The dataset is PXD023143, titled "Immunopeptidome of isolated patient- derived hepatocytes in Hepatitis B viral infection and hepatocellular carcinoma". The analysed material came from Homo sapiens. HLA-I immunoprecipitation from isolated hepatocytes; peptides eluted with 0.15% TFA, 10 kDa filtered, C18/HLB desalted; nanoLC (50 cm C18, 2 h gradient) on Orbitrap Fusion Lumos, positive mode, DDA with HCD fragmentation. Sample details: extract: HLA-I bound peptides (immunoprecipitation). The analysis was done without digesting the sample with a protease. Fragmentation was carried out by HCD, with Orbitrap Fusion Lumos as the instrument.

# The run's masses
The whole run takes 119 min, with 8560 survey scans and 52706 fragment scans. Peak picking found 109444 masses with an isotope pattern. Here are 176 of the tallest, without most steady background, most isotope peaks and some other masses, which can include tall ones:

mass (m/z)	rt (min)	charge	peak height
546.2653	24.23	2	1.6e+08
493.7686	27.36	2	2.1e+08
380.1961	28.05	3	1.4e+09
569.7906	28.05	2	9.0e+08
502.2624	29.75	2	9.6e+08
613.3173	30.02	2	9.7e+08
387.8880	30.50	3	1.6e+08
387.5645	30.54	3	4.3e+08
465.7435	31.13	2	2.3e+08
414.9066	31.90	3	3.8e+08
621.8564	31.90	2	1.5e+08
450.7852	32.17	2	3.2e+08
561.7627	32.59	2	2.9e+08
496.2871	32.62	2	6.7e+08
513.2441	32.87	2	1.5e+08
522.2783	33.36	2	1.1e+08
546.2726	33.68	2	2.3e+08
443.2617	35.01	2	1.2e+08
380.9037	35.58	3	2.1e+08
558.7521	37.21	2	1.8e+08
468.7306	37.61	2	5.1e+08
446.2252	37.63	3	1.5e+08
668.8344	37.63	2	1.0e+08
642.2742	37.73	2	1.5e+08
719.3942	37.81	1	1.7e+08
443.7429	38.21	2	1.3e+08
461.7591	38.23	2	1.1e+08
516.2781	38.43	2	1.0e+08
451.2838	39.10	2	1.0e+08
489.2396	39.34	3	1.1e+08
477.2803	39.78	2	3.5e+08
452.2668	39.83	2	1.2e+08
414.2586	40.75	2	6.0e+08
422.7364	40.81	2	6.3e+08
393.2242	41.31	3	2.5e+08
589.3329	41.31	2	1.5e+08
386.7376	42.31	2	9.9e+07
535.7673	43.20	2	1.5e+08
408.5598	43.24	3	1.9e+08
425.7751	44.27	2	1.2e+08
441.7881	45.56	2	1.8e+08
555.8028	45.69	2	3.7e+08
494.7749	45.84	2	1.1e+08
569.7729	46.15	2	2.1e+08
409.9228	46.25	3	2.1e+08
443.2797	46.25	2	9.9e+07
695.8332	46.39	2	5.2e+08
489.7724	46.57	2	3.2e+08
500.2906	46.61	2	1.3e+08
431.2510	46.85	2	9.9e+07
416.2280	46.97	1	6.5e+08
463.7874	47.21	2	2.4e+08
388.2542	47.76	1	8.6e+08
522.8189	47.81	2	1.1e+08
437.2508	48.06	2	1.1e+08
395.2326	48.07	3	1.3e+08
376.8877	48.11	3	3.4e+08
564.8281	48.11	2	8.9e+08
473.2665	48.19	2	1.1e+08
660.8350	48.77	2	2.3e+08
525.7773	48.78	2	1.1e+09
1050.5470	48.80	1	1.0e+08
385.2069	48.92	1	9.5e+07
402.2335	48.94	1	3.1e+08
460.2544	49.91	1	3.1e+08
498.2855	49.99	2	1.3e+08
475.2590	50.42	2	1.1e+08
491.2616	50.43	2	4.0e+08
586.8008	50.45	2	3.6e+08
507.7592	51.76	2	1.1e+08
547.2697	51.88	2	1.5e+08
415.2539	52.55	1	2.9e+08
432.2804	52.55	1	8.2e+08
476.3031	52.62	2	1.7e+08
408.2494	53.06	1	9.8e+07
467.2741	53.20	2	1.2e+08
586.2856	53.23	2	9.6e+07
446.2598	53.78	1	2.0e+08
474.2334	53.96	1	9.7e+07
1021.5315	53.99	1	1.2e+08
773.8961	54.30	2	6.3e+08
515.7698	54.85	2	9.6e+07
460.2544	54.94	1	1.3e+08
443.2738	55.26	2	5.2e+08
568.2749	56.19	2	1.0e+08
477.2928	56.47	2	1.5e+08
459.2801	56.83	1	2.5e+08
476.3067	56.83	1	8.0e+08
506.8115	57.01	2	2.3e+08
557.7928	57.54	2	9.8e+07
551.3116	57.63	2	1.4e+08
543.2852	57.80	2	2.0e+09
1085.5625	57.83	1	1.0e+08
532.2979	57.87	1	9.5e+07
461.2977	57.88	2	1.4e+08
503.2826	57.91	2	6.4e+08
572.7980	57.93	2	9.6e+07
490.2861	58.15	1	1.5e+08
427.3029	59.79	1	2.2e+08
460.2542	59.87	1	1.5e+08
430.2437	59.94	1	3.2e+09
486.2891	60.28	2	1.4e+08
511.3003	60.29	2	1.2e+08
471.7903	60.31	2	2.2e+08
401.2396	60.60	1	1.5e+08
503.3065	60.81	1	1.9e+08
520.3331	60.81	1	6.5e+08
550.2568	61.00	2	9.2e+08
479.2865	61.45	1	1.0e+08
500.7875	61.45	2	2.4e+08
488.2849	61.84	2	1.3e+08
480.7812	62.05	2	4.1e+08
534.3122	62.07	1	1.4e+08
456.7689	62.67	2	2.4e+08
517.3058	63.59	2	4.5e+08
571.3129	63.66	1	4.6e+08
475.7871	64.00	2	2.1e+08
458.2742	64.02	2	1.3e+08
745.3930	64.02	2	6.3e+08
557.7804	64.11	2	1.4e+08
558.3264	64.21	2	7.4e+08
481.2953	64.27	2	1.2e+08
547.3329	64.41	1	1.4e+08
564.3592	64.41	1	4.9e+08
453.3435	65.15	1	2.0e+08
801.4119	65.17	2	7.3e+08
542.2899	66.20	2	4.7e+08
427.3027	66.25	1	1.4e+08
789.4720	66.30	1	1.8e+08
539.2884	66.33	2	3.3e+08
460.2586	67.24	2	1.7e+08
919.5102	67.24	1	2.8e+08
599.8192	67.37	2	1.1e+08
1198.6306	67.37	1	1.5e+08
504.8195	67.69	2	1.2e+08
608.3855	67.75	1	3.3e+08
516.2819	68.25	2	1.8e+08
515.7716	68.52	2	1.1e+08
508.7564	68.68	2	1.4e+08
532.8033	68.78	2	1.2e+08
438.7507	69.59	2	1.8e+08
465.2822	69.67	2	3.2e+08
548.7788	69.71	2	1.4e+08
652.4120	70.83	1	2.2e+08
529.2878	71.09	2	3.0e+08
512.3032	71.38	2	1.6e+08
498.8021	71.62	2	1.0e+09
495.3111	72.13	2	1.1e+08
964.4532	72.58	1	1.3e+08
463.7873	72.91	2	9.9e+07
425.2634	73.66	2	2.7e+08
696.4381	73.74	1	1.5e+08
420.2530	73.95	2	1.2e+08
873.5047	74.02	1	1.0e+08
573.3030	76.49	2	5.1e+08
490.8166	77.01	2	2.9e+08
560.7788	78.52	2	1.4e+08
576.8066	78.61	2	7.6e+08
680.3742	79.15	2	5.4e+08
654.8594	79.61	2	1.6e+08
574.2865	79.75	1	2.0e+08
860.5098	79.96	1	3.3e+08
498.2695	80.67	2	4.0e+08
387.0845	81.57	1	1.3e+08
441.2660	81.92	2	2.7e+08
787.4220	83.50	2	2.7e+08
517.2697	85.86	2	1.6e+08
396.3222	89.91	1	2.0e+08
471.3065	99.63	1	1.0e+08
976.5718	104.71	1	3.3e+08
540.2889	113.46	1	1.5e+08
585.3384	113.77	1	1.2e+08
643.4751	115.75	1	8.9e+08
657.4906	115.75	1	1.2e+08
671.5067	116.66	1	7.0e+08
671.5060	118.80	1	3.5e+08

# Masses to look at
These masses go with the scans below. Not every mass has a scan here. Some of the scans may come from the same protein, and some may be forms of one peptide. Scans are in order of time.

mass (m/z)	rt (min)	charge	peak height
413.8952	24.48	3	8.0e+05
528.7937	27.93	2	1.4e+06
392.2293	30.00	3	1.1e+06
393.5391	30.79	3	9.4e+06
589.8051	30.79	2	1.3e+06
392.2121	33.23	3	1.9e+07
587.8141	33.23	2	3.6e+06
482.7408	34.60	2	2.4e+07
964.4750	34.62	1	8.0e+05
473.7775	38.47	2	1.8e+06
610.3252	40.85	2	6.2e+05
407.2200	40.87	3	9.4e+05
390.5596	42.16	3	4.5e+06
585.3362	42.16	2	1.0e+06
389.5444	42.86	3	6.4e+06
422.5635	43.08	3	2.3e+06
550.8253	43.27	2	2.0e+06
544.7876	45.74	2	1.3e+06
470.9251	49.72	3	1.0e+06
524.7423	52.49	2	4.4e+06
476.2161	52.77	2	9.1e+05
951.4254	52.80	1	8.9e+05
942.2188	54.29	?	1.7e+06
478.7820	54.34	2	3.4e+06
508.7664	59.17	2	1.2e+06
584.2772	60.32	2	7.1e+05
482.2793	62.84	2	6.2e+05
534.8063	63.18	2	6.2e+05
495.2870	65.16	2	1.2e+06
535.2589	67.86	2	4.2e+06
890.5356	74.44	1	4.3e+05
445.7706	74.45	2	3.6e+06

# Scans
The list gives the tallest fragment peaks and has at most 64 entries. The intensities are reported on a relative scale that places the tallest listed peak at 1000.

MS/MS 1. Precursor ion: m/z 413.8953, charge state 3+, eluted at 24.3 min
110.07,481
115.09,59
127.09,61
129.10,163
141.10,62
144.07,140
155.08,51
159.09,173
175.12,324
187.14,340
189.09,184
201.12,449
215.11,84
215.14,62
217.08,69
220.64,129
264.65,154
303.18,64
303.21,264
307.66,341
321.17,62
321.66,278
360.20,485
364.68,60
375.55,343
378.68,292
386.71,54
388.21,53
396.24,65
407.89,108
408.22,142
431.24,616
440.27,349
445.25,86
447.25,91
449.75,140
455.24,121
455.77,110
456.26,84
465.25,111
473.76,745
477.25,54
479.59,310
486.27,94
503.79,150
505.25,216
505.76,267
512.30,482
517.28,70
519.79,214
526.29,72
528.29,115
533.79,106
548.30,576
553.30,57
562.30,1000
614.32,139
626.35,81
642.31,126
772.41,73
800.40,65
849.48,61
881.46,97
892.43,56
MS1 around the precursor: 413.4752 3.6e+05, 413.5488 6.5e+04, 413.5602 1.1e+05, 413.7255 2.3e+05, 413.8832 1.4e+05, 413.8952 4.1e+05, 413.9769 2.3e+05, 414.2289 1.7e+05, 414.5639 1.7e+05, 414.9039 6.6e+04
Ions assigned: {"y(7)++": 512.30, "imm. H": 110.07, "y(3)+": 440.27, "y(8)+++": 375.55, "y(1)+": 175.12, "y(2)+": 303.21, "a(2)+": 189.09, "imm. W": 159.09, "y(7)-NH3++": 503.79, "parent-NH3+++": 408.22, "b(5)+": 614.32, "y(3)++": 220.64, "parent-H2O+++": 407.89, "b(4)+": 486.27, "y(6)-NH3++": 447.25, "y(4)+": 626.35, "a(6)+": 772.41, "b(2)+": 217.08, "b(6)+": 800.40}
First choice: DTLRQWHKR
Match probability: 99%
Competing matches: none in contention

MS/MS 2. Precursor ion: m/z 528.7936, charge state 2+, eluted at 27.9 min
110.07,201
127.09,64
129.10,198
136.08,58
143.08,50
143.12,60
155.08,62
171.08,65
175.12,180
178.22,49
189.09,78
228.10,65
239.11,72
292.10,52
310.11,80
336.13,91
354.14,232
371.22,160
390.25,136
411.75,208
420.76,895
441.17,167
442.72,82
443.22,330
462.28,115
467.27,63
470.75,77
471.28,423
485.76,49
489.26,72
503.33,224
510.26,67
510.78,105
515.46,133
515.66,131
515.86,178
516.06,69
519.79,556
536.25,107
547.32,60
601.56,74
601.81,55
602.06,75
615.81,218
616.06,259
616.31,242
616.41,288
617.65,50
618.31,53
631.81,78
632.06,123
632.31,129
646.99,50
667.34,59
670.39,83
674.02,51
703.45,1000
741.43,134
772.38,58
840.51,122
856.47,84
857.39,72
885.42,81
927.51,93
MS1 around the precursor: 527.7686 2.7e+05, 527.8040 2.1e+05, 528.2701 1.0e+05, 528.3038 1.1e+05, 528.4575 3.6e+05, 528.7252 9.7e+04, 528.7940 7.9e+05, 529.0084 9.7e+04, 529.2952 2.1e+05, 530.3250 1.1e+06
Ions assigned: {"y(6)+": 703.45, "y(7)++": 420.76, "parent-H2O++": 519.79, "y(8)++": 471.28, "y(5)+": 616.41, "b(3)+": 354.14, "y(4)+": 503.33, "y(7)-H2O++": 411.75, "imm. H": 110.07, "y(1)+": 175.12, "b(4)+": 441.17, "y(3)+": 390.25, "y(7)+": 840.51, "y(8)-H2O++": 462.28, "b(5)-H2O+": 536.25, "b(3)-H2O+": 336.13, "a(2)+": 189.09, "int. TH": 239.11, "b(6)+": 667.34}
First choice: DTHSLLSKR
Match probability: 99%
Competing matches: none in contention

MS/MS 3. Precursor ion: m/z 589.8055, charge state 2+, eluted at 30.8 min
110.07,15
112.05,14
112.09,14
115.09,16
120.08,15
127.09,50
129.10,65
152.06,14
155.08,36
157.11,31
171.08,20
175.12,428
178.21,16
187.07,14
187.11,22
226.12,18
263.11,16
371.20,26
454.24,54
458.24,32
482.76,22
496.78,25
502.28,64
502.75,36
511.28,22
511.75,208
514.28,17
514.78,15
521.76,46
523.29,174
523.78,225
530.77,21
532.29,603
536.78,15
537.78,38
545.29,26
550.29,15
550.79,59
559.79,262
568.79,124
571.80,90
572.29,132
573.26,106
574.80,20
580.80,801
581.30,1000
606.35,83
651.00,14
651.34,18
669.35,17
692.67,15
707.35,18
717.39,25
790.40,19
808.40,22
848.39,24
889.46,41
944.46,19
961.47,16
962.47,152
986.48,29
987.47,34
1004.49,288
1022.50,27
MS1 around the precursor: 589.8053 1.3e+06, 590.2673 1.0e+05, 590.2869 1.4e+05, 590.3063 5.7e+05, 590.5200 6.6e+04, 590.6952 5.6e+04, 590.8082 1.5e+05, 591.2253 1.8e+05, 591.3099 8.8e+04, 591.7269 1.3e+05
Ions assigned: {"parent-NH3++": 581.30, "parent-H2O++": 580.80, "y(8)++": 532.29, "y(1)+": 175.12, "b(8)+": 1004.49, "y(8)-NH3++": 523.78, "y(8)-H2O++": 523.29, "b(5)+": 573.26, "y(4)+": 606.35, "b(8)++": 502.75, "b(8)-NH3+": 987.47, "b(4)+": 458.24, "y(1)-H2O+": 157.11, "b(8)-H2O+": 986.48, "b(3)+": 371.20, "b(7)+": 848.39, "a(2)+": 187.11, "y(7)++": 482.76, "y(6)+": 808.40, "y(6)-H2O+": 790.40, "imm. F": 120.08, "imm. R-NH3": 112.09}
First choice: DVRSDFQRR
Match probability: 99%
Competing matches: none in contention

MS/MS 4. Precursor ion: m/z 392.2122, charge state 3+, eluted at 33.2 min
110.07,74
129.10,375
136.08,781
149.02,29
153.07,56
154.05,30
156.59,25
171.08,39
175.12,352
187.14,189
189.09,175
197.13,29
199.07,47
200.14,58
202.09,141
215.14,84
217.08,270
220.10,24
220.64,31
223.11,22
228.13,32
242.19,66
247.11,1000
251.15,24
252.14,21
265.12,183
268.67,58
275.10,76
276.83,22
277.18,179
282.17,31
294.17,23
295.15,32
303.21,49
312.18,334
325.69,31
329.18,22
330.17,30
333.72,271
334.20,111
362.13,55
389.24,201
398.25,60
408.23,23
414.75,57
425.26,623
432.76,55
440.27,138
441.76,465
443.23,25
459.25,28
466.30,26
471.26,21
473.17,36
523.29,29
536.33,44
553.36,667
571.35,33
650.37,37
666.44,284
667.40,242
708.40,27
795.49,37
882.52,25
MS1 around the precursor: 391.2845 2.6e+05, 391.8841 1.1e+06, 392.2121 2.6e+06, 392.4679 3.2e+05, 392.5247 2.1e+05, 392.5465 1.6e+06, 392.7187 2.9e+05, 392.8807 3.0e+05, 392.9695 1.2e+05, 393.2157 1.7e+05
Ions assigned: {"imm. Y": 136.08, "y(4)+": 553.36, "y(3)+": 425.26, "y(7)++": 441.76, "y(1)+": 175.12, "y(2)+": 312.18, "y(5)+": 666.44, "y(5)++": 333.72, "int. SE": 217.08, "y(6)-H2O++": 389.24, "a(2)+": 265.12, "y(4)++": 277.18, "int. SE-CO": 189.09, "b(2)-H2O+": 275.10, "imm. H": 110.07, "int. IK": 242.19, "y(6)++": 398.25, "y(4)-NH3++": 268.67, "b(3)-H2O+": 362.13, "y(7)-H2O++": 432.76, "int. SE-H2O": 199.07, "y(4)-NH3+": 536.33, "y(6)+": 795.49, "y(2)-NH3+": 295.15, "int. SEI": 330.17, "y(8)++": 523.29, "y(7)+": 882.52, "y(2)++": 156.59, "int. IH": 251.15, "y(3)-NH3+": 408.23, "y(2)-H2O+": 294.17}
First choice: EYSEIKIHR
Match probability: 99%
Competing matches: none in contention

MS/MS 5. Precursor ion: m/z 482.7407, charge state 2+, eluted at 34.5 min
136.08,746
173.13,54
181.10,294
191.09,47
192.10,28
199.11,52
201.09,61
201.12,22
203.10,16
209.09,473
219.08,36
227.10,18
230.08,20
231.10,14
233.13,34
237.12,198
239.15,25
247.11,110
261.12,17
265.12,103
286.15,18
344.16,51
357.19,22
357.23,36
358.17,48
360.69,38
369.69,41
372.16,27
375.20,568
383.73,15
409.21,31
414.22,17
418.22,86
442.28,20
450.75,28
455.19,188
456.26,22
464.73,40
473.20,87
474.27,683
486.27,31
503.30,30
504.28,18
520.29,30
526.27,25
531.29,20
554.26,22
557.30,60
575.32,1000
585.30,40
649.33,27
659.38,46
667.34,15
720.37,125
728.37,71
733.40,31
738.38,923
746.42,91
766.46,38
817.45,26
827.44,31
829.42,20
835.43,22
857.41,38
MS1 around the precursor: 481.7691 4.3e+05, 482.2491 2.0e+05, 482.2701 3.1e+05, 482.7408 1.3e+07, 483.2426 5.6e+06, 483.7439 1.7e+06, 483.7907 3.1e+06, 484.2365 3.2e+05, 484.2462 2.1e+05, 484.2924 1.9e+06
Ions assigned: {"y(5)+": 575.32, "y(6)+": 738.38, "imm. Y": 136.08, "y(4)+": 474.27, "y(3)+": 375.20, "b(2)-H2O+": 209.09, "int. YT-CO": 237.12, "y(6)-H2O+": 720.37, "int. YT-H2O": 247.11, "int. YT": 265.12, "b(4)-H2O+": 473.20, "y(7)++": 418.22, "b(6)-H2O+": 728.37, "y(2)-H2O+": 201.09, "y(5)-H2O+": 557.30, "int. TV-CO": 173.13, "a(2)+": 199.11, "y(3)-NH3+": 358.17, "y(6)++": 369.69, "b(7)-H2O+": 857.41, "y(6)-H2O++": 360.69, "int. TVR": 357.23, "int. PY-CO": 233.13, "y(7)-H2O++": 409.21, "int. TVRE": 486.27, "int. YTVR": 520.29, "b(3)-H2O+": 372.16, "y(4)-H2O+": 456.26, "y(3)-H2O+": 357.19, "int. TV": 201.12, "y(7)+": 835.43, "b(2)+": 227.10, "int. RE": 286.15, "int. PY": 261.12}
First choice: EPYTVREA
Match probability: 99%
Competing matches: none in contention
Looks chimeric with: M(ox)ASGVNTRI [z=2] - b(2)+ 219.08, y(4)+ 503.30, y(6)+ 659.38, y(7)+ 746.42, y(8)+ 817.45

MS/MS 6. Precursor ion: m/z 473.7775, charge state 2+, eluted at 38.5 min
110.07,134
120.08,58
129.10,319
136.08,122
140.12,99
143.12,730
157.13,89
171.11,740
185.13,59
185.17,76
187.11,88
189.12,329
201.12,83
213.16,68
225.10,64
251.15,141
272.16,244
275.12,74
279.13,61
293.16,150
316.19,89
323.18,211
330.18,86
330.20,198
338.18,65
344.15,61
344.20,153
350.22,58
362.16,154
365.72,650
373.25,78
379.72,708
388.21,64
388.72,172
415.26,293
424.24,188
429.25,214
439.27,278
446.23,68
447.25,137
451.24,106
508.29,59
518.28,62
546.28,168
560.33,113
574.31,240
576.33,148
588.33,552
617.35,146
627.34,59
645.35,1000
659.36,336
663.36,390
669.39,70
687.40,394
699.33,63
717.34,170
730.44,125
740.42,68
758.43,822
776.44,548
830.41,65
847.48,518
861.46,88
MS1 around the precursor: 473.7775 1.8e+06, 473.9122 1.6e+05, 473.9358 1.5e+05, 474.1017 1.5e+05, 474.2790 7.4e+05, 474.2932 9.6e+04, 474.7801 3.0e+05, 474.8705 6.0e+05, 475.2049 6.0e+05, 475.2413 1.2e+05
Ions assigned: {"b(6)+": 645.35, "b(7)+": 758.43, "b(2)+": 171.11, "a(2)+": 143.12, "b(7)++": 379.72, "y(7)+": 776.44, "y(8)+": 847.48, "y(6)+": 663.36, "y(2)+": 189.12, "y(4)+": 439.27, "int. ALS": 272.16, "b(8)++": 429.25, "b(6)++": 323.18, "y(8)++": 424.24, "y(7)++": 388.72, "int. SHH": 362.16, "y(5)+": 576.33, "a(6)+": 617.35, "int. HL": 251.15, "imm. H": 110.07, "a(7)+": 730.44, "int. AL-CO": 157.13, "int. LS": 201.12, "int. LV-CO": 185.17, "int. HH": 275.12, "b(7)-H2O+": 740.42, "int. LV": 213.16, "int. LSH": 338.18, "int. HHL": 388.21, "int. SH": 225.10, "int. SHH-H2O": 344.15, "b(6)-H2O+": 627.34, "int. AL": 185.13, "b(5)+": 508.29, "int. HLV": 350.22}
First choice: VALSHHLVA
Match probability: 99%
Competing matches: none in contention

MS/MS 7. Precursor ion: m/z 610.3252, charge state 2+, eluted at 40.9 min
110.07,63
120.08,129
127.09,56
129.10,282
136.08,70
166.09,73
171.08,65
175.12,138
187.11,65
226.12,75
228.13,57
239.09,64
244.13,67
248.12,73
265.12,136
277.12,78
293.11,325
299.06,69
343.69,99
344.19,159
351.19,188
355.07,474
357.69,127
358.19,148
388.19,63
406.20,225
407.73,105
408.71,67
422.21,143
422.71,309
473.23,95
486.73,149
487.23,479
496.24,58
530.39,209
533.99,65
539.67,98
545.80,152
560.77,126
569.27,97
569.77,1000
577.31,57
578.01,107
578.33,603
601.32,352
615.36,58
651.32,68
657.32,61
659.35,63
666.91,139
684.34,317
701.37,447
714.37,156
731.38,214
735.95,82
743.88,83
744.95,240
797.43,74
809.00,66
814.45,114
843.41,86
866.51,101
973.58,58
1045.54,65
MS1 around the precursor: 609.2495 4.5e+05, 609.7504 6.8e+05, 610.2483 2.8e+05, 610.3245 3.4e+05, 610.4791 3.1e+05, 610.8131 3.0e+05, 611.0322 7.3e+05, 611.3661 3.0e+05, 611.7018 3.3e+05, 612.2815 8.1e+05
Ions assigned: {"y(6)+": 701.37, "parent-H2O++": 601.32, "b(2)+": 293.11, "y(6)-NH3+": 684.34, "b(3)+": 406.20, "y(6)++": 351.19, "y(9)++": 545.80, "y(1)+": 175.12, "a(2)+": 265.12, "y(7)+": 814.45, "y(7)++": 407.73, "y(7)-NH3+": 797.43, "imm. Y": 136.08, "b(9)+": 1045.54, "b(3)-H2O+": 388.19}
First choice: EYILPGSRER
Match probability: 99%
Competing matches: none in contention

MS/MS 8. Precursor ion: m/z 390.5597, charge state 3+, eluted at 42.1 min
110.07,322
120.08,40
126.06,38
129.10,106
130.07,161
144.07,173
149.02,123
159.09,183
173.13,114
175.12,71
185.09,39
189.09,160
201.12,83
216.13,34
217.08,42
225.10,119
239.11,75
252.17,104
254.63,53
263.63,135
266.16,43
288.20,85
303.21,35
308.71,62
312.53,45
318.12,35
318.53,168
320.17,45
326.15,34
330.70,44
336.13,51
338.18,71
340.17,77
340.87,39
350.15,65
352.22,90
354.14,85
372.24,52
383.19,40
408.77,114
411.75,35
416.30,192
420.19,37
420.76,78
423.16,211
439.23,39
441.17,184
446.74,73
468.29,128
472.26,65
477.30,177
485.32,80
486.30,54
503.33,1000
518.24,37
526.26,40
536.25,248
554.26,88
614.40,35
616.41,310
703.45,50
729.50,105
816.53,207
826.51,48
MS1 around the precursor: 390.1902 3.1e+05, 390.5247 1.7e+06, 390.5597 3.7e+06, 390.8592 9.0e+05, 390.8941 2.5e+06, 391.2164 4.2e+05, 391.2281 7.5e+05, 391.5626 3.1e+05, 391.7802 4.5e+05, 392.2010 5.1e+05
Relative to scan 2, this peptide measures about 113.08 Da heavier. Shared peaks include that scan's b(3)+ and b(4)+. Shifted by that mass: scan 2's y(1)+ to 288.20 (y(2)+ here), y(3)+ to 503.33 (y(4)+ here), y(4)+ to 616.41 (y(5)+ here), y(5)+ to 729.50 (y(6)+ here), y(6)+ to 816.53 (y(7)+ here).
Ions assigned: {"y(4)+": 503.33, "imm. H": 110.07, "y(5)+": 616.41, "b(5)-H2O+": 536.25, "b(4)-H2O+": 423.16, "y(7)+": 816.53, "y(3)+": 416.30, "b(4)+": 441.17, "y(8)++": 477.30, "y(8)+++": 318.53, "a(2)+": 189.09, "y(8)-H2O++": 468.29, "int. HS": 225.10, "int. SL-CO": 173.13, "y(7)++": 408.77, "y(6)+": 729.50, "y(4)++": 252.17, "y(9)+++": 352.22, "b(5)+": 554.26, "y(2)+": 288.20, "b(3)+": 354.14, "int. SL": 201.12, "y(4)-H2O+": 485.32, "int. TH": 239.11, "int. HSL": 338.18, "y(5)++": 308.71, "y(4)-NH3+": 486.30, "int. SKR": 372.24, "b(3)-H2O+": 336.13, "int. HSL-H2O": 320.17, "b(2)+": 217.08, "a(5)+": 526.26, "int. THSL": 439.23, "int. SK": 216.13, "a(3)+": 326.15}
First choice: DTHSLLSKRL
Match probability: 99%
Competing matches: none in contention

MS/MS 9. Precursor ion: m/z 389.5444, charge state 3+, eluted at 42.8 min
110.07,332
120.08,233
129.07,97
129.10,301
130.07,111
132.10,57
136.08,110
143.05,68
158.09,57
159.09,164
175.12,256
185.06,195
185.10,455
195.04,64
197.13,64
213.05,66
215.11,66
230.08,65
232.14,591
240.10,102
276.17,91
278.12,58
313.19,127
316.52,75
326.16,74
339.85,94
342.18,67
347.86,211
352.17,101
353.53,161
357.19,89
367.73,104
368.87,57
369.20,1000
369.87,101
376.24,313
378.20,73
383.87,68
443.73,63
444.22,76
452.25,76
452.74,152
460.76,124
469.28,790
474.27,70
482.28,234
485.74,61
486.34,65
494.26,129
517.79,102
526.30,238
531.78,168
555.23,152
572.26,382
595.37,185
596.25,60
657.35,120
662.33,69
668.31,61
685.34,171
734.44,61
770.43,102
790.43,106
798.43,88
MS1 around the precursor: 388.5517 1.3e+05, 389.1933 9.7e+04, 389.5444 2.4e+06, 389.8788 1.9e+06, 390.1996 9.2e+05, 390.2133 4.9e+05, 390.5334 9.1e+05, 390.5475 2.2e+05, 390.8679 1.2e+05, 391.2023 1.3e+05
Ions assigned: {"y(3)+": 369.20, "y(7)++": 469.28, "y(2)+": 232.14, "y(3)++": 185.10, "b(4)+": 572.26, "imm. H": 110.07, "y(6)++": 376.24, "y(1)+": 175.12, "y(8)++": 526.30, "y(4)+": 482.28, "y(5)+": 595.37, "b(5)+": 685.34, "imm. W": 159.09, "b(4)-NH3+": 555.23, "y(7)+++": 313.19, "y(7)-NH3++": 460.76, "a(5)+": 657.35, "y(6)-NH3++": 367.73, "a(6)+": 770.43, "y(8)-NH3++": 517.79, "y(3)-NH3+": 352.17, "b(6)+": 798.43, "parent-NH3+++": 383.87, "y(2)-NH3+": 215.11, "b(2)-NH3+": 213.05, "b(2)+": 230.08, "b(5)-NH3+": 668.31, "y(6)-NH3+": 734.44, "b(4)-NH3++": 278.12, "y(1)-NH3+": 158.09}
First choice: DNWRLLHGR
Match probability: 99%
Competing matches: none in contention

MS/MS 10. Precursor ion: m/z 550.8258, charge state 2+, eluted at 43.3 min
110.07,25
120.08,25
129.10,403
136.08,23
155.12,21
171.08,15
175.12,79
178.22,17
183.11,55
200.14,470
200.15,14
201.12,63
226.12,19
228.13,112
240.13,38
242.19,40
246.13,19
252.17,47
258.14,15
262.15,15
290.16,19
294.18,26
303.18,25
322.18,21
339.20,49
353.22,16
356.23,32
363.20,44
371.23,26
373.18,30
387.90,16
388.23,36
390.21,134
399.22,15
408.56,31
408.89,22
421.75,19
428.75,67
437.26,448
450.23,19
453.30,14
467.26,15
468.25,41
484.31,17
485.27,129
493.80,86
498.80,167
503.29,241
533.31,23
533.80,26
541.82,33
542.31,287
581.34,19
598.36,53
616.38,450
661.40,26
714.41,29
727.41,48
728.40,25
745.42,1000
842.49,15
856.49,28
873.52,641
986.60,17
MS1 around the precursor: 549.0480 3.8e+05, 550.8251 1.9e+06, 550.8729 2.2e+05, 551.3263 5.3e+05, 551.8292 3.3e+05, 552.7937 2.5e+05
Ions assigned: {"y(6)+": 745.42, "y(7)+": 873.52, "a(2)+": 200.14, "y(5)+": 616.38, "y(7)++": 437.26, "parent-NH3++": 542.31, "y(4)+": 503.29, "y(3)+": 390.21, "b(4)+": 485.27, "b(2)+": 228.13, "y(8)++": 493.80, "y(1)+": 175.12, "y(7)-NH3++": 428.75, "int. IS": 201.12, "int. IS-H2O": 183.11, "b(5)+": 598.36, "b(3)-NH3+": 339.20, "y(6)-H2O+": 727.41, "b(4)-NH3+": 468.25, "int. LK": 242.19, "int. KE-H2O": 240.13, "parent-H2O++": 541.82, "b(3)+": 356.23, "y(3)-NH3+": 373.18, "y(7)-NH3+": 856.49, "int. LKE": 371.23, "y(2)+": 303.18, "y(8)+": 986.60, "int. LKEI": 484.31, "int. LKE-H2O": 353.22, "b(4)-H2O+": 467.26, "int. KE": 258.14}
First choice: NLKEIISQR
Match probability: 99%
Competing matches: none in contention

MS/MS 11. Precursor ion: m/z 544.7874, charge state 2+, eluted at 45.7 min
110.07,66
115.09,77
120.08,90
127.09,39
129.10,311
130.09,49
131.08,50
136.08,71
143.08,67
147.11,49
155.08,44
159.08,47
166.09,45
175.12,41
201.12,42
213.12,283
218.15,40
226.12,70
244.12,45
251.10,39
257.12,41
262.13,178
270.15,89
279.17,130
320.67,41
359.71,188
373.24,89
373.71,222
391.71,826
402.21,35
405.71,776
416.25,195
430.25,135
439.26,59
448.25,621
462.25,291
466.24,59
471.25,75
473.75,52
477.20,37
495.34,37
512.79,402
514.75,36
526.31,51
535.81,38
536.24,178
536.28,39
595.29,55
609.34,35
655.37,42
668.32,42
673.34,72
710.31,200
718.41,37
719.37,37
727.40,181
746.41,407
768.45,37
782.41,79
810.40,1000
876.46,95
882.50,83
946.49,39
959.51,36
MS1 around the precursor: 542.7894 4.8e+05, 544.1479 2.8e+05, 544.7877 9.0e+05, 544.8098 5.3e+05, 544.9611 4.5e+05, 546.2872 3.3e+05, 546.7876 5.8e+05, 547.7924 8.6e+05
Ions assigned: {"b(7)+": 810.40, "b(7)++": 405.71, "b(7)-CH4SO+": 746.41, "parent-CH4SO++": 512.79, "b(8)++": 462.25, "y(2)+": 279.17, "imm. F": 120.08, "y(7)-CH4SO+": 882.50, "a(7)+": 782.41, "a(2)+": 115.09, "b(6)+": 673.34, "b(2)+": 143.08, "imm. H": 110.07, "y(7)++": 473.75, "b(5)+": 526.31, "y(1)+": 166.09, "y(5)-CH4SO+": 655.37, "b(3)+": 257.12, "y(7)+": 946.49, "y(6)-CH4SO+": 768.45, "y(5)+": 719.37, "b(6)-CH4SO+": 609.34}
First choice: AANLRM(ox)HIF
Match probability: 99%
Competing matches: none in contention

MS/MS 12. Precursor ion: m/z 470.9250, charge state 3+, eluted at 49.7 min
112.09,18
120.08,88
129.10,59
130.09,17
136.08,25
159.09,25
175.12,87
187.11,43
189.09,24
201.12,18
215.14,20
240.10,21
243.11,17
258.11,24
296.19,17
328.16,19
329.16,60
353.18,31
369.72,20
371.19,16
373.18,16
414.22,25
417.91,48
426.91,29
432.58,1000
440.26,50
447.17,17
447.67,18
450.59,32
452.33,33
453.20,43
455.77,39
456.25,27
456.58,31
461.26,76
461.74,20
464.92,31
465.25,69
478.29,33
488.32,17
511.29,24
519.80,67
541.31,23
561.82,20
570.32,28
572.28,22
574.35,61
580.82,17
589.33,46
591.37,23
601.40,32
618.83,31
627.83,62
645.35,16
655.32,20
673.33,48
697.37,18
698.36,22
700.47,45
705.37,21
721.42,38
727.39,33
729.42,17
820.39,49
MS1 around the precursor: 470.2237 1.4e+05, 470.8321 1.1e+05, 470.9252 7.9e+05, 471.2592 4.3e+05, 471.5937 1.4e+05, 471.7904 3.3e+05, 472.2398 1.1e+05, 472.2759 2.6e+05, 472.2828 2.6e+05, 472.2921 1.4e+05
Ions assigned: {"y(10)+++": 432.58, "imm. F": 120.08, "y(1)+": 175.12, "y(3)-NH3+": 461.26, "parent-NH3+++": 465.25, "y(8)++": 519.80, "y(4)-NH3+": 574.35, "b(7)+": 820.39, "b(6)+": 673.33, "y(9)-NH3++": 589.33, "y(7)++": 455.77, "y(5)-NH3+": 721.42, "y(3)+": 478.29, "b(10)++": 618.83, "parent-H2O+++": 464.92, "y(8)-NH3++": 511.29, "a(2)+": 189.09, "y(4)+": 591.37, "b(5)+": 572.28, "y(5)++": 369.72, "b(6)-H2O+": 655.32, "b(6)-H2O++": 328.16, "imm. R-NH3": 112.09, "y(4)++": 296.19, "b(3)+": 373.18}
First choice: DTRQATFLFRR
Match probability: 99%
Competing matches: none in contention

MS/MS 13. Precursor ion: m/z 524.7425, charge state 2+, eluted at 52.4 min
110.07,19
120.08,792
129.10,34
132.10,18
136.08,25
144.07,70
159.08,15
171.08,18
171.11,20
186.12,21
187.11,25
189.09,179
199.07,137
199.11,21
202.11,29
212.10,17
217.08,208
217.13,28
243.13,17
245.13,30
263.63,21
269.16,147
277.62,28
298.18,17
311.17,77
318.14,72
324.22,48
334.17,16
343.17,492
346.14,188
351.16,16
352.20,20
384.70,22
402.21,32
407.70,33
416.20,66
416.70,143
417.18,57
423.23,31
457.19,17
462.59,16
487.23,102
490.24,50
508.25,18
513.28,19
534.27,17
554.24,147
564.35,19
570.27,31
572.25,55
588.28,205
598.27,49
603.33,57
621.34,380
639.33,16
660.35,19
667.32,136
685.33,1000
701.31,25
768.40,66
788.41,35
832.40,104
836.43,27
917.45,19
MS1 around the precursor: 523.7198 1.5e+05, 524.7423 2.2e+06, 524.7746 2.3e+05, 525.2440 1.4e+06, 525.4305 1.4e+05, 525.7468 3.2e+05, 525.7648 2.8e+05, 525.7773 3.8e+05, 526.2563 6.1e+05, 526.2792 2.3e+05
Ions assigned: {"y(6)+": 685.33, "imm. F": 120.08, "y(6)++": 343.17, "y(6)-CH4SO+": 621.34, "b(2)+": 217.08, "y(5)+": 588.28, "b(3)-H2O+": 346.14, "a(2)+": 189.09, "y(2)+": 269.16, "int. PTAM(ox)H": 554.24, "y(7)++": 416.70, "b(2)-H2O+": 199.07, "y(6)-H2O+": 667.32, "y(7)+": 832.40, "y(4)+": 487.23, "y(6)-CH4SO++": 311.17, "y(3)+": 416.20, "y(7)-CH4SO+": 768.40, "int. PTAM(ox)": 417.18, "y(7)-H2O++": 407.70, "y(4)-CH4SO+": 423.23, "y(5)-H2O+": 570.27, "int. FP": 245.13, "int. FP-CO": 217.13, "y(7)-CH4SO++": 384.70, "int. PT": 199.11, "y(3)-CH4SO+": 352.20, "int. PT-CO": 171.11, "imm. H": 110.07, "y(1)+": 132.10, "int. TAM(ox)H": 457.19, "y(6)-H2O++": 334.17}
First choice: DTFPTAM(ox)HI
Match probability: 99%
Competing matches: none in contention

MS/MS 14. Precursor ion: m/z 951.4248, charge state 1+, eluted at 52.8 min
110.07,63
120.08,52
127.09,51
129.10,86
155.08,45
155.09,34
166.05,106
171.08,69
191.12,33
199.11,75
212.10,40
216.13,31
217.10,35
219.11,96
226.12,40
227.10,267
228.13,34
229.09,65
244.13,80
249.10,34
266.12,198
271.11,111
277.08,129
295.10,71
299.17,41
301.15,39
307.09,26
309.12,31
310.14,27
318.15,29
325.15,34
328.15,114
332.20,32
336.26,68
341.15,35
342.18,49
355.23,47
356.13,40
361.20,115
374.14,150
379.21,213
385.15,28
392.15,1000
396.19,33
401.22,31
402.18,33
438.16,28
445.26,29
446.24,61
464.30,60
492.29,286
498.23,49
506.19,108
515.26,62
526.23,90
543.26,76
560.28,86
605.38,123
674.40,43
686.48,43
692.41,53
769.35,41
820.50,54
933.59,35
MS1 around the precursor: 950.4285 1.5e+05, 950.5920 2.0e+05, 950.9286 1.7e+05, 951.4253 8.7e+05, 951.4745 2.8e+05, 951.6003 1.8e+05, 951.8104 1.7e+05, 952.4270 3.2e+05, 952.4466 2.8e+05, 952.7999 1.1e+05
Ions assigned: {"y(3)+": 392.15, "y(3)-H2O+": 374.14, "y(2)-H2O+": 277.08, "y(3)-CH4SO+": 328.15, "y(4)+": 506.19, "y(1)+": 166.05, "b(2)+": 219.11, "b(5)+": 560.28, "b(5)-NH3+": 543.26, "y(2)+": 295.10, "b(4)+": 446.24, "imm. F": 120.08, "int. LNN": 342.18, "b(7)-NH3+": 769.35, "int. ALN": 299.17, "int. NPE": 341.15, "a(2)+": 191.12, "b(3)+": 332.20}
First choice: FALNNPEM(ox)
Match probability: 99%
Competing matches: none in contention

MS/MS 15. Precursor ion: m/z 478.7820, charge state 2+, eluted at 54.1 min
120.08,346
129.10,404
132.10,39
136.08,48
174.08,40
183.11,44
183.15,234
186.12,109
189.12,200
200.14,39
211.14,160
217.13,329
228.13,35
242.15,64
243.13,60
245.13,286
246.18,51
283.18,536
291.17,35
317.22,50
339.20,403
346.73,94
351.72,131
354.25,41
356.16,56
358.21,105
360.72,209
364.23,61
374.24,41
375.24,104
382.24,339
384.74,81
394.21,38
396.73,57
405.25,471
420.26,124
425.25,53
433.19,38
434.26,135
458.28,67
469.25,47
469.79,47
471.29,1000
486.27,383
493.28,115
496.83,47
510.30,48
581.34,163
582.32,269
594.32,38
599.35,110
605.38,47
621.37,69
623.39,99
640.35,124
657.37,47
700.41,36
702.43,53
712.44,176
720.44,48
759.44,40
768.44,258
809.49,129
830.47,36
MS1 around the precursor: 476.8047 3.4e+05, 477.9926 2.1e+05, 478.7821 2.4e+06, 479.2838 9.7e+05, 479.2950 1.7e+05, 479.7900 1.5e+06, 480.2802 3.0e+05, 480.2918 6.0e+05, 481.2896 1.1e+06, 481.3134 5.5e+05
Ions assigned: {"y(5)+": 471.29, "int. PGK": 283.18, "y(8)++": 405.25, "int. PLQ": 339.20, "b(4)+": 486.27, "imm. F": 120.08, "int. PGKV": 382.24, "a(2)+": 217.13, "b(2)+": 245.13, "y(6)-NH3+": 582.32, "b(7)+": 768.44, "int. PL-CO": 183.15, "y(2)+": 189.12, "y(7)+": 712.44, "int. PL": 211.14, "b(8)++": 434.26, "y(8)+": 809.49, "b(6)+": 640.35, "int. PLQPG": 493.28, "y(6)+": 599.35, "int. GK": 186.12, "b(3)+": 358.21, "int. PLQPGK": 621.37, "a(4)+": 458.28, "int. LQ": 242.15, "y(8)-NH3++": 396.73, "b(8)-H2O++": 425.25, "y(3)+": 317.22, "b(4)-NH3+": 469.25, "y(4)+": 374.24}
First choice: FPLQPGKVA
Match probability: 99%
Competing matches: none in contention

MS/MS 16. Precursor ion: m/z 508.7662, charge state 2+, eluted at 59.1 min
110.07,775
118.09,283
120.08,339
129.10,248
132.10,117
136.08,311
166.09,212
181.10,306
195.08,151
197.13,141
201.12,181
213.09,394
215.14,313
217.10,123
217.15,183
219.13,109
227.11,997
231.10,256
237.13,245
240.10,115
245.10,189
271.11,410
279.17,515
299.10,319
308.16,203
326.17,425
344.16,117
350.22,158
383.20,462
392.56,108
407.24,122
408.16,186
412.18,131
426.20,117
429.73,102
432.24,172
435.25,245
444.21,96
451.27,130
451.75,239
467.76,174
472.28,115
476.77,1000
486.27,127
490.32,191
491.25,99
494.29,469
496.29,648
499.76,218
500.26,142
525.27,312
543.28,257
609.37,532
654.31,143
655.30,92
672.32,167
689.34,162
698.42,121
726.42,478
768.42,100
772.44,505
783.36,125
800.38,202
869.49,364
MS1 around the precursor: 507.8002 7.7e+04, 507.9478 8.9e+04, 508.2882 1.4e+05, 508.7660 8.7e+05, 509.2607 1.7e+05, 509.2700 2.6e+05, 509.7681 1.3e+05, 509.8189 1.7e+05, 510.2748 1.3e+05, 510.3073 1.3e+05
Ions assigned: {"parent-CH4SO++": 476.77, "y(2)+": 227.11, "imm. H": 110.07, "y(5)+": 496.29, "y(6)+": 609.37, "y(7)+": 772.44, "b(7)-CH4SO+": 726.42, "y(4)+": 383.20, "y(8)+": 869.49, "imm. Y": 136.08, "b(2)-CH4SO+": 181.10, "y(8)++": 435.25, "parent-H2O++": 499.76, "b(2)+": 245.10, "b(3)+": 408.16, "parent-NH3++": 500.26, "a(2)+": 217.10, "int. IGVH": 407.24, "b(3)-CH4SO+": 344.16}
First choice: M(ox)PYLIGVHA
Match probability: 99%
Competing matches: none in contention

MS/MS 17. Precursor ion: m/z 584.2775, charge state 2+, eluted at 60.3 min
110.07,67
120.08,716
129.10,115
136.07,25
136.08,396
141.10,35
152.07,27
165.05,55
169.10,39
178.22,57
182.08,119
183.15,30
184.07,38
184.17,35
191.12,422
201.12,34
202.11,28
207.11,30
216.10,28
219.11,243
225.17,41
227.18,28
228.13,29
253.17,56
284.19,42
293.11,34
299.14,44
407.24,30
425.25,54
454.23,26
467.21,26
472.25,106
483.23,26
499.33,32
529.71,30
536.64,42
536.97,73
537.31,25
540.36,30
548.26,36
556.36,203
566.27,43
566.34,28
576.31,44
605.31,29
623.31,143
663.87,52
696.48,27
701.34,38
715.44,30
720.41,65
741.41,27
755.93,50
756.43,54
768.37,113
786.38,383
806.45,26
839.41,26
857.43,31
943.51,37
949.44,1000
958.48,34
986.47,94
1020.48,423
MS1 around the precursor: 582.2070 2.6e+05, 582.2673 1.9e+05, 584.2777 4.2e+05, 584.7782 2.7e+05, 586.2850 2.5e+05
Ions assigned: {"y(7)+": 949.44, "imm. F": 120.08, "y(8)+": 1020.48, "a(2)+": 191.12, "imm. Y": 136.08, "y(6)+": 786.38, "b(2)+": 219.11, "y(5)+": 623.31, "y(1)+": 182.08, "y(6)-H2O+": 768.37, "b(8)+": 986.47, "b(5)+": 701.34, "y(2)-H2O+": 293.11, "a(8)+": 958.48, "b(7)+": 857.43, "y(5)-H2O+": 605.31, "int. YYR": 483.23, "y(4)+": 467.21}
First choice: FAYYRVGEY
Match probability: 99%
Competing matches: none in contention

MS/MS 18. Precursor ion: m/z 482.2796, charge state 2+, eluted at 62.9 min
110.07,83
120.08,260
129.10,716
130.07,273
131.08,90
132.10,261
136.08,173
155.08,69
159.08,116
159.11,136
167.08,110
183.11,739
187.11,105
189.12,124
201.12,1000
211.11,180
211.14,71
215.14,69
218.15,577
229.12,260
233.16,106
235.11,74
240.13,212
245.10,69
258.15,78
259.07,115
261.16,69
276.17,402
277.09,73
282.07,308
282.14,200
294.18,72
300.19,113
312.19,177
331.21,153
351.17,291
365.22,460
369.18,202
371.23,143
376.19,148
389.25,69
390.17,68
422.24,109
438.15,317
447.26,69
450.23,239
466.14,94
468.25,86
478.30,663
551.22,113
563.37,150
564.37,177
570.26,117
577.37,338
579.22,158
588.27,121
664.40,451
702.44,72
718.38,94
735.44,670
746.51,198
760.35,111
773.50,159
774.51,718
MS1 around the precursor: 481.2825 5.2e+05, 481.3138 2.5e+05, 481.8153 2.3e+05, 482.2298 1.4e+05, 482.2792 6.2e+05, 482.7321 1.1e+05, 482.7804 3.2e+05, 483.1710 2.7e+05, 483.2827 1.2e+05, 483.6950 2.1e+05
Ions assigned: {"a(2)+": 201.12, "y(7)+": 735.44, "y(4)+": 478.30, "y(2)+": 218.15, "y(3)+": 365.22, "y(6)+": 664.40, "y(5)+": 577.37, "imm. F": 120.08, "b(2)+": 229.12, "int. VAS-H2O": 240.13, "b(4)-H2O+": 369.18, "b(3)-H2O+": 282.14, "b(2)-H2O+": 211.11, "int. ASVL": 371.23, "int. SVL": 300.19, "b(5)-H2O+": 468.25, "int. VAS": 258.15, "int. LFK": 389.25, "int. SVLF": 447.26}
First choice: EVASVLFKA
Match probability: 99%
Competing matches: none in contention

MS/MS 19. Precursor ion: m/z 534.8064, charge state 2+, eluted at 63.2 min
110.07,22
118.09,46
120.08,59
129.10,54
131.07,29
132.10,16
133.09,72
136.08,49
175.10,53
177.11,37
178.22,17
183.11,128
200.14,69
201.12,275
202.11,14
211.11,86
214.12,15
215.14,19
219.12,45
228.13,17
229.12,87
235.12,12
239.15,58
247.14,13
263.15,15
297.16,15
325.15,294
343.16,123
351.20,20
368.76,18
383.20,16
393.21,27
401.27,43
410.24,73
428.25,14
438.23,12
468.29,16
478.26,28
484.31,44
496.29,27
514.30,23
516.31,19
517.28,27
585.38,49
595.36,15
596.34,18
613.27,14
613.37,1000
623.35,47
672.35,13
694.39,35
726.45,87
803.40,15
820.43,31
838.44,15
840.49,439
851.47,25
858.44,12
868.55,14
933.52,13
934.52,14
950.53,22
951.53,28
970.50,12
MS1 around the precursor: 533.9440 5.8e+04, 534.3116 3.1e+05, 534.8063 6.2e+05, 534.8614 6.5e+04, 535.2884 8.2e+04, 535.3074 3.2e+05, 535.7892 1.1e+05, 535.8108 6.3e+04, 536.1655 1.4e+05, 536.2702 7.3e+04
Ions assigned: {"y(5)+": 613.37, "y(7)+": 840.49, "b(3)-H2O+": 325.15, "a(2)+": 201.12, "b(3)+": 343.16, "y(6)+": 726.45, "b(2)+": 229.12, "b(2)-H2O+": 211.11, "int. NI-CO": 200.14, "y(1)+": 118.09, "b(7)-H2O+": 820.43, "b(8)+": 951.53, "int. IPRE": 496.29, "y(4)+": 516.31, "y(5)-NH3+": 596.34, "int. NI": 228.13, "int. PRE": 383.20, "y(5)-H2O+": 595.36, "b(7)+": 838.44, "int. VN": 214.12, "b(8)-H2O+ isotope": 934.52, "b(8)-H2O+": 933.52, "b(4)-H2O+": 438.23}
First choice: EVNIPRELV
Match probability: 99%
Competing matches: none in contention

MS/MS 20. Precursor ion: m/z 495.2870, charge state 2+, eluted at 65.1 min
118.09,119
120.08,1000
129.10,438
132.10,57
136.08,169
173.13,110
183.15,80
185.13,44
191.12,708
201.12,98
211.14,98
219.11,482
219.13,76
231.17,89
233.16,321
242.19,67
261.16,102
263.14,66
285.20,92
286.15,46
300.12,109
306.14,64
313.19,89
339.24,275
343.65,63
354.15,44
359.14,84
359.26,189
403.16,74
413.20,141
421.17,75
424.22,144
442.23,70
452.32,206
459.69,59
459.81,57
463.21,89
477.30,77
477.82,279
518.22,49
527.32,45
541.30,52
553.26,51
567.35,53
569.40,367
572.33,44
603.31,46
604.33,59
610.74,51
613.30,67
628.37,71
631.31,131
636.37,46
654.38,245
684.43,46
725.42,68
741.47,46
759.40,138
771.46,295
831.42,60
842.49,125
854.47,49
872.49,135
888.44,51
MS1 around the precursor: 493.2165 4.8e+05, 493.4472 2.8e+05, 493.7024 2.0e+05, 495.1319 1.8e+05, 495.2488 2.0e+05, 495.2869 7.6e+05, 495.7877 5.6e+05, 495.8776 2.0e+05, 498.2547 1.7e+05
Ions assigned: {"imm. F": 120.08, "a(2)+": 191.12, "b(2)+": 219.11, "y(5)+": 569.40, "y(7)+": 771.46, "int. PIK": 339.24, "int. PIKI": 452.32, "y(3)+": 359.26, "int. SDPI": 413.20, "b(7)+": 759.40, "b(8)+": 872.49, "b(6)+": 631.31, "y(8)+": 842.49, "y(1)+": 118.09, "int. SDP": 300.12, "int. PI": 211.14, "y(5)++": 285.20, "y(2)+": 231.17, "int. PI-CO": 183.15, "b(4)+": 421.17, "b(4)-H2O+": 403.16, "b(6)-H2O+": 613.30, "int. IK": 242.19, "b(3)+": 306.14, "b(8)-H2O+": 854.47, "b(5)+": 518.22, "a(6)+": 603.31, "y(6)+": 684.43}
First choice: FASDPIKIV
Match probability: 99%
Competing matches: none in contention

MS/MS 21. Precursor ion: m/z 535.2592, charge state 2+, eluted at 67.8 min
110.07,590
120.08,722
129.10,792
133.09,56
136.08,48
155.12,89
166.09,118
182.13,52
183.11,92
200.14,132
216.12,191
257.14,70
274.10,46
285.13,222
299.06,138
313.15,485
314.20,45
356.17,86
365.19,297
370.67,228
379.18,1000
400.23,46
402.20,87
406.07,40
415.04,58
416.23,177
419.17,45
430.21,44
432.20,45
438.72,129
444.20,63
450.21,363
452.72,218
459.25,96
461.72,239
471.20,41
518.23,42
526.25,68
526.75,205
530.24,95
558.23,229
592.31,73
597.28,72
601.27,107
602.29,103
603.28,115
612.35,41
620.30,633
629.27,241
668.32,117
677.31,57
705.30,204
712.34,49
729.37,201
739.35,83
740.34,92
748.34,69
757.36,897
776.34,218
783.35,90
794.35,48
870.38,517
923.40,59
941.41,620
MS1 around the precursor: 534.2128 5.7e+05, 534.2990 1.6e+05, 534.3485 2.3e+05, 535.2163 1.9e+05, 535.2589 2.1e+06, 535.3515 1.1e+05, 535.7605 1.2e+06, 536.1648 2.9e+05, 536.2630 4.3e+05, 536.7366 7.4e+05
Ions assigned: {"b(7)++": 379.18, "b(7)+": 757.36, "imm. F": 120.08, "b(6)+": 620.30, "y(8)+": 941.41, "imm. H": 110.07, "y(7)+": 870.38, "y(2)+": 313.15, "y(3)+": 450.21, "b(7)-NH3++": 370.67, "int. FH": 285.13, "b(8)++": 452.72, "parent-NH3++": 526.75, "a(7)+": 729.37, "b(2)+": 200.14, "y(1)+": 166.09, "y(5)+": 668.32, "b(6)-NH3+": 603.28, "b(6)-H2O+": 602.29, "b(2)-NH3+": 183.11, "b(7)-NH3+": 740.34, "y(6)+": 783.35, "b(4)+": 402.20, "int. AFH": 356.17, "b(7)-H2O+": 739.35, "a(6)+": 592.31, "y(4)+": 597.28, "int. FH-CO": 257.14, "parent-H2O++": 526.25, "b(8)-NH3++": 444.20, "y(8)-H2O+": 923.40, "b(2)-H2O+": 182.13, "int. ASD": 274.10, "y(3)-H2O+": 432.20, "int. DAFH": 471.20}
First choice: KASDAFHFF
Match probability: 99%
Competing matches: none in contention

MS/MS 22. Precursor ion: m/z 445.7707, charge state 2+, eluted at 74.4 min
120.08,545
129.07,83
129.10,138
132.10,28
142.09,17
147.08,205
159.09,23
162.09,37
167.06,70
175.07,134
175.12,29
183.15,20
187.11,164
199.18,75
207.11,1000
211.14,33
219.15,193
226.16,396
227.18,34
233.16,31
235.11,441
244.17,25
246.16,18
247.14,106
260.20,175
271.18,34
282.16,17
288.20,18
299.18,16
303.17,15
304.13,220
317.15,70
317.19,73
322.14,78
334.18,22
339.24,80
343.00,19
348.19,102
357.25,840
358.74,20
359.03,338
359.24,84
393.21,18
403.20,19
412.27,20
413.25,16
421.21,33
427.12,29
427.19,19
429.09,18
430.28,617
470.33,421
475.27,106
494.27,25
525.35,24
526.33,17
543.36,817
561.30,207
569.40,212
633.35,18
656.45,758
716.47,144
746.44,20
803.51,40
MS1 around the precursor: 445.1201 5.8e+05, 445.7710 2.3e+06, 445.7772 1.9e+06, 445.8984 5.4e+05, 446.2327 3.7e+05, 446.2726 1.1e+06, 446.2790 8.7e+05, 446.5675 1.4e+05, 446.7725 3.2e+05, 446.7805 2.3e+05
Ions assigned: {"y(3)+": 357.25, "imm. F": 120.08, "y(4)+": 470.33, "b(3)-H2O+": 304.13, "y(5)+": 569.40, "a(2)+": 147.08, "y(2)+": 260.20, "y(6)+": 716.47, "b(2)+": 175.07, "y(3)-H2O+": 339.24, "b(3)+": 322.14, "y(7)+": 803.51, "b(4)+": 421.21, "y(1)+": 132.10, "int. SFV": 334.18, "y(6)++": 358.74, "b(4)-H2O+": 403.20, "a(4)+": 393.21}
First choice: SSFVLPKL
Match probability: 99%
Competing matches: none in contention

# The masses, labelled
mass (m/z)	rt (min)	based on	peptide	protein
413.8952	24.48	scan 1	DTLRQWHKR	RIN2
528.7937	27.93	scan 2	DTHSLLSKR	ETNPPL
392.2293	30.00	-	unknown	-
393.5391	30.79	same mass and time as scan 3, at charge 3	DVRSDFQRR	P3H2
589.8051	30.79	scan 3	DVRSDFQRR	P3H2
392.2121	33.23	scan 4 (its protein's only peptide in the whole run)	EYSEIKIHR	SIGLEC9 (rests on one peptide)
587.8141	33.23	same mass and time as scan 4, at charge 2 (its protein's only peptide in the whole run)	EYSEIKIHR	SIGLEC9 (rests on one peptide)
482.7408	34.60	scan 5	EPYTVREA	CLUH
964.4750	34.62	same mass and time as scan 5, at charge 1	EPYTVREA	CLUH
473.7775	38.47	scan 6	VALSHHLVA	CLUH
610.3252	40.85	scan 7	EYILPGSRER	CLUH
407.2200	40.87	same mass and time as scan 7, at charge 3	EYILPGSRER	CLUH
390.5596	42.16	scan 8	DTHSLLSKRL	ETNPPL
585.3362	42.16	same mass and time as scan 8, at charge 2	DTHSLLSKRL	ETNPPL
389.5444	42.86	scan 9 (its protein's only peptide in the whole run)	DNWRLLHGR	BBOX1 (rests on one peptide)
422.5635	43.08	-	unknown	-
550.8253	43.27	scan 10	NLKEIISQR	N4BP2
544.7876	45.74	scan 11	AANLRM(ox)HIF	UBA2
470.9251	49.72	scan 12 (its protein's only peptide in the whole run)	DTRQATFLFRR	FYTTD1 (rests on one peptide)
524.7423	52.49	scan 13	DTFPTAM(ox)HI	FH
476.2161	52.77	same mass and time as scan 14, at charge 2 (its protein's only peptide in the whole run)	FALNNPEM(ox)	NDRG1 (rests on one peptide)
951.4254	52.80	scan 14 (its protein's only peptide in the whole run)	FALNNPEM(ox)	NDRG1 (rests on one peptide)
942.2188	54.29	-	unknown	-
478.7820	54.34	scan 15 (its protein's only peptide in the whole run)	FPLQPGKVA	TRAPPC9 (rests on one peptide)
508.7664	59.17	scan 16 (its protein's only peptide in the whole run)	M(ox)PYLIGVHA	DENND1C (rests on one peptide)
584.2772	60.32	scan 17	FAYYRVGEY	P3H2
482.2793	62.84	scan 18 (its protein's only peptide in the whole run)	EVASVLFKA	ANKRA2 (rests on one peptide)
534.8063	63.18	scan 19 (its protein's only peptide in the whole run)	EVNIPRELV	OIT3 (rests on one peptide)
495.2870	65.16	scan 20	FASDPIKIV	ETNPPL
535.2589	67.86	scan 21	KASDAFHFF	CLUH
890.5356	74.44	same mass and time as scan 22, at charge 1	SSFVLPKL	RIN2
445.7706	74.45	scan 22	SSFVLPKL	RIN2

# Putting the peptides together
- Scans 1 and 22: 2 peptides of Ras and Rab interactor 2 (RIN2, Q8WYP3). These scans cover residues 485-492 and 766-774 of its 895 residues.
- Scans 2, 8 and 20: 3 peptides of Ethanolamine-phosphate phospho-lyase (ETNPPL, Q8TBG4). These scans cover residues 26-34 and 488-497 of its 499 residues.
- Scans 3 and 17: 2 peptides of Prolyl 3-hydroxylase 2 (P3H2, Q8IVL5). These scans cover residues 140-148 and 314-322 of its 708 residues.
- Scans 5, 6, 7 and 21: 4 peptides of Clustered mitochondria protein homolog (CLUH, O75153). These scans cover residues 121-128, 188-197, 974-982 and 1145-1153 of its 1309 residues.